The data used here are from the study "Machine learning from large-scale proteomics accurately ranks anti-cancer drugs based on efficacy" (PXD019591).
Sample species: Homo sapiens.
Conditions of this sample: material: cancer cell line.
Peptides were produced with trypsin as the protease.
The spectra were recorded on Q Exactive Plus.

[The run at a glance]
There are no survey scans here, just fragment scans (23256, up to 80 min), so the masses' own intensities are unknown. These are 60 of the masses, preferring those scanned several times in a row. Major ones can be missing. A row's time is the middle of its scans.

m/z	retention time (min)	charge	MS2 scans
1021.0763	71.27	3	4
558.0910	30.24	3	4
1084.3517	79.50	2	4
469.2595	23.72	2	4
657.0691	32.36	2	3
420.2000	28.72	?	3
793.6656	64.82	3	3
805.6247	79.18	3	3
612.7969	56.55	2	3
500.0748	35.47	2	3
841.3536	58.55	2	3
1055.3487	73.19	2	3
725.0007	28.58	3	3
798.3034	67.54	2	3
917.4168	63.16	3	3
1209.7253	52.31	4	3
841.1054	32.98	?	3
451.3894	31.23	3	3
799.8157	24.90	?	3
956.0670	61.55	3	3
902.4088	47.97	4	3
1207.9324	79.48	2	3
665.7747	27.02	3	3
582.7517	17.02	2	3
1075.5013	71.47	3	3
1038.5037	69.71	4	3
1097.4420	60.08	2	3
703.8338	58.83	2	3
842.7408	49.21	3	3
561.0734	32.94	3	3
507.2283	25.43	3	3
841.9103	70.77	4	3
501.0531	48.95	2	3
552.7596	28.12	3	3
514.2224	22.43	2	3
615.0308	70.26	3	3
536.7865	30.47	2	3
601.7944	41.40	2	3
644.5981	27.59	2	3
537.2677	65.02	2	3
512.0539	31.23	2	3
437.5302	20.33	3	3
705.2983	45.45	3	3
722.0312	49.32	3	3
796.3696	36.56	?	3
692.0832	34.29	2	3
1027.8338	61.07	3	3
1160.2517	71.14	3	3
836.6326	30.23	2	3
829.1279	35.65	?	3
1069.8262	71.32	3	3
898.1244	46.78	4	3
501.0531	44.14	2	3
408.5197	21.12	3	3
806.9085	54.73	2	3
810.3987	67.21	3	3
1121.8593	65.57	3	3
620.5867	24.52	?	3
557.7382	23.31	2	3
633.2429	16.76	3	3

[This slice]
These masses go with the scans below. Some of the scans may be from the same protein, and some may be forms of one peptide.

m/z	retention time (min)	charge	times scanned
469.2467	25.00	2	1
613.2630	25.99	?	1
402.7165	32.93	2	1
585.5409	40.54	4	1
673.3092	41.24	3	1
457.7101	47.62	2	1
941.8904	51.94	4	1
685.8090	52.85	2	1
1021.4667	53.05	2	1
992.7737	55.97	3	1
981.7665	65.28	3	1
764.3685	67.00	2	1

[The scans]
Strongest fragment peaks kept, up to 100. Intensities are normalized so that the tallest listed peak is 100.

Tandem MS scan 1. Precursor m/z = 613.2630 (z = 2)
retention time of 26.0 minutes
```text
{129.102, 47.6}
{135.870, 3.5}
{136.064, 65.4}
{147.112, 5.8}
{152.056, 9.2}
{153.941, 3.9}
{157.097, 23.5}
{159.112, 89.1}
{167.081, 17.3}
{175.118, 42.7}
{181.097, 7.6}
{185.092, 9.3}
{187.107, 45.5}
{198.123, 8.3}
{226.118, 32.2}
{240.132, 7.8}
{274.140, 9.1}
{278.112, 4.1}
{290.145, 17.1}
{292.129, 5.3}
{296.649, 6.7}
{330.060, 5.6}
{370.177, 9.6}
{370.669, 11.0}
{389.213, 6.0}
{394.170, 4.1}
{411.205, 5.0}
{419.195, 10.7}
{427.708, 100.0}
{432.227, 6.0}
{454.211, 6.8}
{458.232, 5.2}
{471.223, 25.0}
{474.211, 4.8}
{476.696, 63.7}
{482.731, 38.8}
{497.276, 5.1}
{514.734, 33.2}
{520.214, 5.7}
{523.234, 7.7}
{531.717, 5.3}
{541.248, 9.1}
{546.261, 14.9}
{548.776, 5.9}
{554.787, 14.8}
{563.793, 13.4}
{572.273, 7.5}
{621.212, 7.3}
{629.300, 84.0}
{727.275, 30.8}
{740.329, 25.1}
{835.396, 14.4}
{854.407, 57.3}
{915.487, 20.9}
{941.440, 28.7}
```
Best candidate: SVSPQGNS[+79.9663]VDR, 99%
Interpreted peaks:
175.118,y(1) +R
290.145,y(2) +D
389.213,y(3) +V
727.275,y(6) +GNS[+79.9663]
476.696,y(8)++ +PQ
520.214,y(9)++ +S
187.107,b(2) +SV
274.140,b(3) +S
458.232,y(4)-H3PO4
572.273,y(5)-H3PO4
629.300,y(6)-H3PO4
854.407,y(8)-H3PO4
427.708,y(8)-H3PO4++
941.440,y(9)-H3PO4
471.223,y(9)-H3PO4++
159.112,a(2)
157.097,int SP-CO
167.081,int SP-H2O
185.092,int SP
198.123,int PQ-CO
226.118,int PQ

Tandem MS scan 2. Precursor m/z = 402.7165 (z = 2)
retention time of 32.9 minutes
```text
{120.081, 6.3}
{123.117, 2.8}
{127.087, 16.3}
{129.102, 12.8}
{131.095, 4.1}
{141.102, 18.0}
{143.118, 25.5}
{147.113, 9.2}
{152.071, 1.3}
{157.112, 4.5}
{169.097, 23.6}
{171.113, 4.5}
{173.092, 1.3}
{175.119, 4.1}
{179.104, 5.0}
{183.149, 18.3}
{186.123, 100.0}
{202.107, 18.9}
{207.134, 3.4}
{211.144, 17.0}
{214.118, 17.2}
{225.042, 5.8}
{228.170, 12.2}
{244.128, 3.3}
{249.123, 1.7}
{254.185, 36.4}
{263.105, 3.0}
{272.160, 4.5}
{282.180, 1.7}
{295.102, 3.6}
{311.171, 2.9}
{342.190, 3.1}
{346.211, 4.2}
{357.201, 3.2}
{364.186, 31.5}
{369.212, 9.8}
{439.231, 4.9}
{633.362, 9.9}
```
Best candidate: unknown

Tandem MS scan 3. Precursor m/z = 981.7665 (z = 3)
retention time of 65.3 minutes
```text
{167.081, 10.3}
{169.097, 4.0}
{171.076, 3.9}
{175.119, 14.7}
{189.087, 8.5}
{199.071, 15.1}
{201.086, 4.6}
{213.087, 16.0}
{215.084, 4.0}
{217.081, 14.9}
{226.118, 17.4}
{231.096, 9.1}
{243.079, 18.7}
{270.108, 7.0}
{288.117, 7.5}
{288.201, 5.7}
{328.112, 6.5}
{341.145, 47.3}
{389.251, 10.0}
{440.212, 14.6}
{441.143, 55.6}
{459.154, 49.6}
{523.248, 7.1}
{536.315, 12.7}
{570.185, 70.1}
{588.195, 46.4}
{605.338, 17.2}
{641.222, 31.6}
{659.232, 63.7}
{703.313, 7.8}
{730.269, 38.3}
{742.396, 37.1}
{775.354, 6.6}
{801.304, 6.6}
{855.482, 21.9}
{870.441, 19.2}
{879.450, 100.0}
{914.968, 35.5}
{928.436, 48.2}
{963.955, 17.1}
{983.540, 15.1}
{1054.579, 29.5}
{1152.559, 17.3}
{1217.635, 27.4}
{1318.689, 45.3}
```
Best candidate: [-17.0265]-QMDTEAAASEAPQDVTYAQLHS[+79.9663]FTLR, 99%
Interpreted peaks:
175.119,y(1) +R
288.201,y(2) +L
389.251,y(3) +T
536.315,y(4) +F
703.313,y(5) +S[+79.9663]
1152.559,y(9)
928.436,y(15)++
963.955,y(16)++ +A
243.079,b(2) +[-17.0265]-QM
459.154,b(4) +DT
588.195,b(5) +E
659.232,b(6) +A
730.269,b(7) +A
801.304,b(8) +A
605.338,y(5)-H3PO4
742.396,y(6)-H3PO4
855.482,y(7)-H3PO4
983.540,y(8)-H3PO4
1054.579,y(9)-H3PO4
1217.635,y(10)-H3PO4
1318.689,y(11)-H3PO4
879.450,y(15)-H3PO4++
914.968,y(16)-H3PO4++
441.143,b(4)-H2O
570.185,b(5)-H2O
641.222,b(6)-H2O
215.084,a(2)
169.097,int AP
189.087,int DT-CO
199.071,int DT-H2O
201.086,int EA
213.087,int TE-H2O
217.081,int DT
226.118,int PQ
231.096,int TE
270.108,int ASE-H2O
288.117,int ASE
341.145,int PQD
440.212,int PQDV

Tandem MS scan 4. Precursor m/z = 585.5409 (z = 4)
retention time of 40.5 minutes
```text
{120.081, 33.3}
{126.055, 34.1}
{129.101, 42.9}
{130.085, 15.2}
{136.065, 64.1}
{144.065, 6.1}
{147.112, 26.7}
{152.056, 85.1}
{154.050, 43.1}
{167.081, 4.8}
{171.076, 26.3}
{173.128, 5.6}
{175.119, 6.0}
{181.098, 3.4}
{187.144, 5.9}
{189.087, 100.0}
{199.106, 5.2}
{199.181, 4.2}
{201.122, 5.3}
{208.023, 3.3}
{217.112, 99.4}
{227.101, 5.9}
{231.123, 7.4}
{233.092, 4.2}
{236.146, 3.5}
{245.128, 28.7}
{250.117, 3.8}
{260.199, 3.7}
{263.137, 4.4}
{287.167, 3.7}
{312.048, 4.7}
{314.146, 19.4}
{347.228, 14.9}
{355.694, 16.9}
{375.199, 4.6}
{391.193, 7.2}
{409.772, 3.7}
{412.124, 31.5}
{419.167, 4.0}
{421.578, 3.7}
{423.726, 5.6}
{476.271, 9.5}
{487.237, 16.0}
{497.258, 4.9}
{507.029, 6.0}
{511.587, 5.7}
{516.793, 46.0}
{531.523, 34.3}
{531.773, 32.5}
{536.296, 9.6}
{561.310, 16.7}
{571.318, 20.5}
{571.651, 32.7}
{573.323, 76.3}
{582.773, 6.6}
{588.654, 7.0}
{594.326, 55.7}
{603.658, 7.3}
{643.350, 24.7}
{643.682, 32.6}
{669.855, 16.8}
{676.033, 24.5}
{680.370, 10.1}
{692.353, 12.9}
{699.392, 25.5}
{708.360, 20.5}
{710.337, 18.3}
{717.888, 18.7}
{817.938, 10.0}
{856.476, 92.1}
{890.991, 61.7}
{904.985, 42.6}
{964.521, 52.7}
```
Best candidate: SEPFS[+79.9663]PSLRPEPPKHPESIK, 95%
Interpreted peaks:
147.112,y(1) +K
260.199,y(2) +I
347.228,y(3) +S
476.271,y(4) +E
573.323,y(5) +P
287.167,y(5)++
355.694,y(6)++ +H
516.793,y(9)++ +PPK
856.476,y(15)++
571.318,y(15)+++
708.360,y(18)+++ +PFS[+79.9663]
531.523,y(18)++++
129.101,y(1)-H2O
130.085,y(1)-NH3
890.991,y(16)-H3PO4++
964.521,y(17)-H3PO4++
189.087,a(2)
412.124,int PFS[+79.9663]
680.370,int PSLRPE
120.081,imm. F
531.773,y(18)++++ iso1
571.651,y(15)+++ iso1

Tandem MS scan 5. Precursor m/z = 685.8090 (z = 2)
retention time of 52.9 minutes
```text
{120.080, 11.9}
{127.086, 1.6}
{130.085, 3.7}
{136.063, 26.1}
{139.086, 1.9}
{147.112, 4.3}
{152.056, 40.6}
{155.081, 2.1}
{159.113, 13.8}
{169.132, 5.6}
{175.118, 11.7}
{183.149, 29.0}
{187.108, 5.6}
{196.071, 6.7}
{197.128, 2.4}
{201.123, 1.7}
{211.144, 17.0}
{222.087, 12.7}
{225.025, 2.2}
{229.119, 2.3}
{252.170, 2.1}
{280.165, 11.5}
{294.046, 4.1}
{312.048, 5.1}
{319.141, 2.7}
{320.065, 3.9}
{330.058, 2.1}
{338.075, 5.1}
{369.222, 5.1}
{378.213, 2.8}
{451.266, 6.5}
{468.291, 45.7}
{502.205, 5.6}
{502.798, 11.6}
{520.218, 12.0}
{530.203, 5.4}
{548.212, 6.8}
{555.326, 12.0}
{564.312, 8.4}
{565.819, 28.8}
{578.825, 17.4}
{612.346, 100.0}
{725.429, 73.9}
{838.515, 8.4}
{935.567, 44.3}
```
Best candidate: S[+79.9663]TS[+79.9663]PIIGSPPVR, 65%; or ST[+79.9663]S[+79.9663]PIIGSPPVR, 35%
Interpreted peaks (top candidate):
175.118,y(1) +R
468.291,y(4) +PPV
555.326,y(5) +S
612.346,y(6) +G
725.429,y(7) +I
838.515,y(8) +I
935.567,y(9) +P
451.266,y(4)-NH3
502.798,y(10)-H3PO4++
338.075,b(3)-H3PO4
548.212,b(5)-H3PO4
169.132,int PV-CO
183.149,int PI-CO
197.128,int PV
211.144,int PI

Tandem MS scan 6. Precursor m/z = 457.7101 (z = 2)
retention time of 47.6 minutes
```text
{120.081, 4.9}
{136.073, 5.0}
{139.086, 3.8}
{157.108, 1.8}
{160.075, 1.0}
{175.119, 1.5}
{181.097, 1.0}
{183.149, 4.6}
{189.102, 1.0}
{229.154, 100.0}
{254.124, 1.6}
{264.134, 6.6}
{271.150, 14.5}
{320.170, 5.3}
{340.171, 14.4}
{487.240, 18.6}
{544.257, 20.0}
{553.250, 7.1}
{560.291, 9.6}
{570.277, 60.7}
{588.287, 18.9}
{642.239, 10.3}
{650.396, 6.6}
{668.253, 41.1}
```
Best candidate: RNS[+79.9663]FTPL, 99%
Interpreted peaks:
229.154,y(2) +PL
271.150,b(2) +RN
254.124,b(2)-NH3
340.171,b(3)-H3PO4
487.240,b(4)-H3PO4
588.287,b(5)-H3PO4
668.253,b(5)-H2O
120.081,imm. F

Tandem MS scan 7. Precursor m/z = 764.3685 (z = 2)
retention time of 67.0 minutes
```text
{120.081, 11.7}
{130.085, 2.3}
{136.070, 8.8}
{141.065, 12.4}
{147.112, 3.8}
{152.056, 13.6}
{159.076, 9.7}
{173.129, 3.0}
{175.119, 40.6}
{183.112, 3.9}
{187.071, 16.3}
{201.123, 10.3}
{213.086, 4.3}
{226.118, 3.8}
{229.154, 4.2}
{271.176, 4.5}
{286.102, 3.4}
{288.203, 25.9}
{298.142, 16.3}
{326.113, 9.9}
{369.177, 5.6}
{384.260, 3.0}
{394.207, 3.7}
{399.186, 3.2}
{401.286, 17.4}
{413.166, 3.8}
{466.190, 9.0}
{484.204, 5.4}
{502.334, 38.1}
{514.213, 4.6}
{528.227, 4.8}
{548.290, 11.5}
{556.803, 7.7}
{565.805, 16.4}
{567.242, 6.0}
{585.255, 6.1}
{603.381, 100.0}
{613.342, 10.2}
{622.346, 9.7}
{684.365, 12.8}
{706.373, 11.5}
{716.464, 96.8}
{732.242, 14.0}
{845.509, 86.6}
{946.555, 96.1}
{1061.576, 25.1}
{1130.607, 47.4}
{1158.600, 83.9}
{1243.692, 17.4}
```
Best candidate: ADLS[+79.9663]DTELTTLLR, 99%
Interpreted peaks:
175.119,y(1) +R
288.203,y(2) +L
401.286,y(3) +L
502.334,y(4) +T
603.381,y(5) +T
716.464,y(6) +L
845.509,y(7) +E
946.555,y(8) +T
1061.576,y(9) +D
187.071,b(2) +AD
271.176,y(2)-NH3
384.260,y(3)-NH3
1130.607,y(10)-H3PO4
565.805,y(10)-H3PO4++
1243.692,y(11)-H3PO4
622.346,y(11)-H3PO4++
369.177,b(4)-H3PO4
484.204,b(5)-H3PO4
585.255,b(6)-H3PO4
159.076,a(2)

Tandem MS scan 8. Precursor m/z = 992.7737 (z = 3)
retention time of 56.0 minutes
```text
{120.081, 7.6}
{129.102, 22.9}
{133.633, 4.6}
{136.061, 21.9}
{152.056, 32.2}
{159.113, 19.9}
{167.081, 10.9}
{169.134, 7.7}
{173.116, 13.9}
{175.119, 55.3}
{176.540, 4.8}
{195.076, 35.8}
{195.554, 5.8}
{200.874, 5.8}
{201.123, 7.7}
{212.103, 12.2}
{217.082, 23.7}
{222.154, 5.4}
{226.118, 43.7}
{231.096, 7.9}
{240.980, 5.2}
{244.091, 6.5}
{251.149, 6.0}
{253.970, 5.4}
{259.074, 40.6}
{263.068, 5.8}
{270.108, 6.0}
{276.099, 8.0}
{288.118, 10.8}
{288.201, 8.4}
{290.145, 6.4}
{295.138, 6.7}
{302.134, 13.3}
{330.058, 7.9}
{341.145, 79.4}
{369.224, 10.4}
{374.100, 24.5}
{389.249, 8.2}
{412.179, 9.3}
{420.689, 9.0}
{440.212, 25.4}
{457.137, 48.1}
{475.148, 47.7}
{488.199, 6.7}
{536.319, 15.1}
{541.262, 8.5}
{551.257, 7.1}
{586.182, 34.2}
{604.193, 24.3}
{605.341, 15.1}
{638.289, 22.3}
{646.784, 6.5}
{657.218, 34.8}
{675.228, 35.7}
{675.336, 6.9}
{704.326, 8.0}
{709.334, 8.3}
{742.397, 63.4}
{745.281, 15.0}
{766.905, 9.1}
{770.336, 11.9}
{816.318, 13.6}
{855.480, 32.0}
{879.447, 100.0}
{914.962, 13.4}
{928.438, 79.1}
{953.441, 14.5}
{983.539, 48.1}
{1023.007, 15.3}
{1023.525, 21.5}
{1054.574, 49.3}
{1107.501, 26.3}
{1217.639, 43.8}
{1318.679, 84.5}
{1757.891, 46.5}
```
Against scan 3, the neutral mass is about 33.02 Da heavier. Recurring here: scan 3's y(1), y(2), y(3), y(4) and y(15)++. Shifted by that mass: that scan's b(2) to 276.099.
Best candidate: QM[+15.9949]DTEAAASEAPQDVTYAQLHS[+79.9663]FTLR, 99%
Interpreted peaks:
175.119,y(1) +R
288.201,y(2) +L
389.249,y(3) +T
536.319,y(4) +F
420.689,y(6)++ +HS[+79.9663]
541.262,y(8)++ +QL
928.438,y(15)++
1107.501,y(19)++
276.099,b(2) +QM[+15.9949]
605.341,y(5)-H3PO4
742.397,y(6)-H3PO4
412.179,y(6)-NH3++
855.480,y(7)-H3PO4
983.539,y(8)-H3PO4
1054.574,y(9)-H3PO4
1217.639,y(10)-H3PO4
1318.679,y(11)-H3PO4
766.905,y(13)-H3PO4++
1757.891,y(15)-H3PO4
879.447,y(15)-H3PO4++
914.962,y(16)-H3PO4++
1023.007,y(18)-H3PO4++
212.103,b(2)-CH4SO
259.074,b(2)-NH3
374.100,b(3)-NH3
475.148,b(4)-NH3
604.193,b(5)-NH3
675.228,b(6)-NH3
745.281,b(7)-H2O
816.318,b(8)-H2O
201.123,int VT
217.082,int DT
226.118,int PQ
231.096,int TE
244.091,int QD
251.149,int LH
263.068,int M[+15.9949]D
270.108,int ASE-H2O
288.118,int ASE
302.134,int TEA
341.145,int PQD
440.212,int PQDV
704.326,int PQDVTY
120.081,imm. F

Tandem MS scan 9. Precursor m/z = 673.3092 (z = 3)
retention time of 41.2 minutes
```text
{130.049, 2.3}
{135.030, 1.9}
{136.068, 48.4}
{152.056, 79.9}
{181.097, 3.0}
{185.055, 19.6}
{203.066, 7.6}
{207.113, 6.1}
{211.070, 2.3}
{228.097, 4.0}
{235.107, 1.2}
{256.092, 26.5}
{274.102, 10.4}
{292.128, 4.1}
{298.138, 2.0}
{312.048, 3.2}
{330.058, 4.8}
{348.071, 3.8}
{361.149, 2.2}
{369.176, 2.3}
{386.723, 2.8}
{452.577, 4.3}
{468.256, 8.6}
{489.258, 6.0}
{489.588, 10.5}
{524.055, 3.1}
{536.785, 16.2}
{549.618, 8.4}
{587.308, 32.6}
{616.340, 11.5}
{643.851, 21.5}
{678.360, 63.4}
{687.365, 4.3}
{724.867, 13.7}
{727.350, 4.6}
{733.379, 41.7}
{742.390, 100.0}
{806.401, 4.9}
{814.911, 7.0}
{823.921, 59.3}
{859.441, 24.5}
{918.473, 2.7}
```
Best candidate: DSAYQS[+79.9663]ITHYRPVSASR, 99%
Interpreted peaks:
616.340,y(6)
386.723,y(7)++ +R
468.256,y(8)++ +Y
536.785,y(9)++ +H
587.308,y(10)++ +T
643.851,y(11)++ +I
727.350,y(12)++ +S[+79.9663]
203.066,b(2) +DS
274.102,b(3) +A
918.473,y(8)-NH3
678.360,y(12)-H3PO4++
742.390,y(13)-H3PO4++
823.921,y(14)-H3PO4++
859.441,y(15)-H3PO4++
185.055,b(2)-H2O
256.092,b(3)-H2O
207.113,int AY-CO
235.107,int AY
292.128,int YQ

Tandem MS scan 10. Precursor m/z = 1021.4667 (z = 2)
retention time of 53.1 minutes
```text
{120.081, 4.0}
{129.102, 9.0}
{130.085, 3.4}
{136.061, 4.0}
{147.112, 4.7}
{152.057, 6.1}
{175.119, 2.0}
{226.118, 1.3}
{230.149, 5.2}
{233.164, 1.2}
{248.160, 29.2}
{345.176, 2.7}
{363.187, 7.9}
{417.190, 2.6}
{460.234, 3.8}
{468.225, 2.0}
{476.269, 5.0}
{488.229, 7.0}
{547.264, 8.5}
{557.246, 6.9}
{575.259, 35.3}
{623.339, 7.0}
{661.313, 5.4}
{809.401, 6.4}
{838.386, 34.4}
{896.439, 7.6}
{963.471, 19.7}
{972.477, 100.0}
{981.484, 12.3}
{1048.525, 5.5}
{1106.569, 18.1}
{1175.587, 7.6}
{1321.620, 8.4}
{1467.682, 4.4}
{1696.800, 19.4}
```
Best candidate: REMASPPS[+79.9663]PLSGEFLDTK, 99%
Interpreted peaks:
147.112,y(1) +K
248.160,y(2) +T
363.187,y(3) +D
476.269,y(4) +L
623.339,y(5) +F
809.401,y(7) +GE
896.439,y(8) +S
1106.569,y(10) +PL
1467.682,y(13) +PPS[+79.9663]
417.190,b(3) +REM
488.229,b(4) +A
575.259,b(5) +S
129.102,y(1)-H2O
130.085,y(1)-NH3
230.149,y(2)-H2O
345.176,y(3)-H2O
1175.587,y(11)-H3PO4
557.246,b(5)-H2O
838.386,b(8)-H3PO4
468.225,b(9)-H3PO4++
1048.525,b(10)-H3PO4
1321.620,b(13)-H3PO4
661.313,b(13)-H3PO4++
1696.800,b(16)-H3PO4
460.234,a(4)
547.264,a(5)
972.477,precursor-H3PO4++
120.081,imm. F

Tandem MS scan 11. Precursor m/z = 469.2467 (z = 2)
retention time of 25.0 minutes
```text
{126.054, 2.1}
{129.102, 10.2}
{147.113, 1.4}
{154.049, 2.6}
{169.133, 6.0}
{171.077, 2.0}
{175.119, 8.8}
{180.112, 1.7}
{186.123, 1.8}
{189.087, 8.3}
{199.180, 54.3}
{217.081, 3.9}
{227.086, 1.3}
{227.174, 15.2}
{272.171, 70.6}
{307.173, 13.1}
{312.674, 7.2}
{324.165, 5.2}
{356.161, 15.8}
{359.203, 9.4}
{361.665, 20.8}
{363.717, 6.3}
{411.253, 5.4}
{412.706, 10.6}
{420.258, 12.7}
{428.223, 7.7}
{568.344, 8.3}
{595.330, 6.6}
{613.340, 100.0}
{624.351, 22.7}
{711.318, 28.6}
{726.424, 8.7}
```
Best candidate: LLS[+79.9663]GKSPR, 70%; or LLSGKS[+79.9663]PR, 30%
Interpreted peaks (top candidate):
175.119,y(1) +R
272.171,y(2) +P
359.203,y(3) +S
711.318,y(6) +S[+79.9663]GK
356.161,y(6)++
412.706,y(7)++ +L
227.174,b(2) +LL
613.340,y(6)-H3PO4
307.173,y(6)-H3PO4++
726.424,y(7)-H3PO4
363.717,y(7)-H3PO4++
568.344,b(6)-H3PO4
199.180,a(2)
420.258,precursor-H3PO4++
186.123,int GK

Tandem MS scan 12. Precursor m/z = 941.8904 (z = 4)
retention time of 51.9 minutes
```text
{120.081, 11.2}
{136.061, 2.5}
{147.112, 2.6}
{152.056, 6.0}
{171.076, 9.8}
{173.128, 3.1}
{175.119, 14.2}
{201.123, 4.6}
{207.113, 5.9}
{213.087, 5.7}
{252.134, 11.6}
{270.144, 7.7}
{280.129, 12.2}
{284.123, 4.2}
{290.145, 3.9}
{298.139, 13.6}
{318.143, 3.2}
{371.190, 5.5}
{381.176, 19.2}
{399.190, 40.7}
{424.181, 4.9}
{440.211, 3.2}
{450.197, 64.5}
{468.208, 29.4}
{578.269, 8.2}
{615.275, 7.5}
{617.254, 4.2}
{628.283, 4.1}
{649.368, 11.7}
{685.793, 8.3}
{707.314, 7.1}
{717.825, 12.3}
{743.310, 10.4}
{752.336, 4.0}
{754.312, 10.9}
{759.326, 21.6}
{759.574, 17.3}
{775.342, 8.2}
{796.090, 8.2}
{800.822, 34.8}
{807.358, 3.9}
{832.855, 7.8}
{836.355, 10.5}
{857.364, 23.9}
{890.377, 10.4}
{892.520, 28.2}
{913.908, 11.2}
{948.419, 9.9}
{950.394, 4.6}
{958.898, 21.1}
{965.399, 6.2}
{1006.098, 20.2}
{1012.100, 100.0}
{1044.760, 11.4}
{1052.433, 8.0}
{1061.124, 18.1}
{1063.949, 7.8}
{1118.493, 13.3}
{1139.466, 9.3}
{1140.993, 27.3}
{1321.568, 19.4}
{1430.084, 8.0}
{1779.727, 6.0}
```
Best candidate: [-17.0265]-QSVTSFPDADAFHHQVHDDDLLS[+79.9663]SSEEEC[+57.0215]KDR, 95%
Interpreted peaks:
175.119,y(1) +R
290.145,y(2) +D
578.269,y(4) +C[+57.0215]K
707.314,y(5) +E
836.355,y(6) +E
965.399,y(7) +E
1052.433,y(8) +S
1139.466,y(9) +S
950.394,y(23)+++
1044.760,y(26)+++ +PDA
298.139,b(3) +[-17.0265]-QSV
399.190,b(4) +T
1321.568,y(11)-H3PO4
717.825,y(12)-H3PO4++
775.342,y(13)-H3PO4++
832.855,y(14)-H3PO4++
1779.727,y(15)-H3PO4
890.377,y(15)-H3PO4++
958.898,y(16)-H3PO4++
1140.993,y(19)-H3PO4++
280.129,b(3)-H2O
381.176,b(4)-H2O
468.208,b(5)-H2O
615.275,b(6)-H2O
171.076,a(2)
270.144,a(3)
371.190,a(4)
173.128,int VT-CO
201.123,int VT
213.087,int PD
284.123,int PDA
617.254,int PDADAF
120.081,imm. F

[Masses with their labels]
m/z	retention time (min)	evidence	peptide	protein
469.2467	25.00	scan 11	LLS[+79.9663]GKSPR (site uncertain)	TCOF1
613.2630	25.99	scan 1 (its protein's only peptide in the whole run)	SVSPQGNS[+79.9663]VDR	NCF4 (rests on one peptide)
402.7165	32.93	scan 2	unknown	-
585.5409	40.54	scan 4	SEPFS[+79.9663]PSLRPEPPKHPESIK	BRD4
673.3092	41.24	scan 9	DSAYQS[+79.9663]ITHYRPVSASR	EMD
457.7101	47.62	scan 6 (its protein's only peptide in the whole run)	RNS[+79.9663]FTPL	PFKFB2 (rests on one peptide)
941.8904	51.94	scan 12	[-17.0265]-QSVTSFPDADAFHHQVHDDDLLS[+79.9663]SSEEEC[+57.0215]KDR	EMD
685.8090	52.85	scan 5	S[+79.9663]TS[+79.9663]PIIGSPPVR (site uncertain)	PATL1
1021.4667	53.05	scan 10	REMASPPS[+79.9663]PLSGEFLDTK	LILRB4 (or a close relative)
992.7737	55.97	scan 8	QM[+15.9949]DTEAAASEAPQDVTYAQLHS[+79.9663]FTLR	LILRB4
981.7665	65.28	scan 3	[-17.0265]-QMDTEAAASEAPQDVTYAQLHS[+79.9663]FTLR	LILRB4
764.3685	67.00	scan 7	ADLS[+79.9663]DTELTTLLR	EMD

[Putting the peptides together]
- Scans 3, 8 and 10: 2 peptides of Leukocyte immunoglobulin-like receptor subfamily B member 4 (LILRB4, Q8NHJ6). These scans cover residues 370-387 and 396-421 of its 448 residues. 1 of the peptides could also come from a close relative.
- Scans 7, 9 and 12: 3 peptides of Emerin (EMD, P50402). These scans cover residues 5-17, 119-150 and 158-174 of its 254 residues.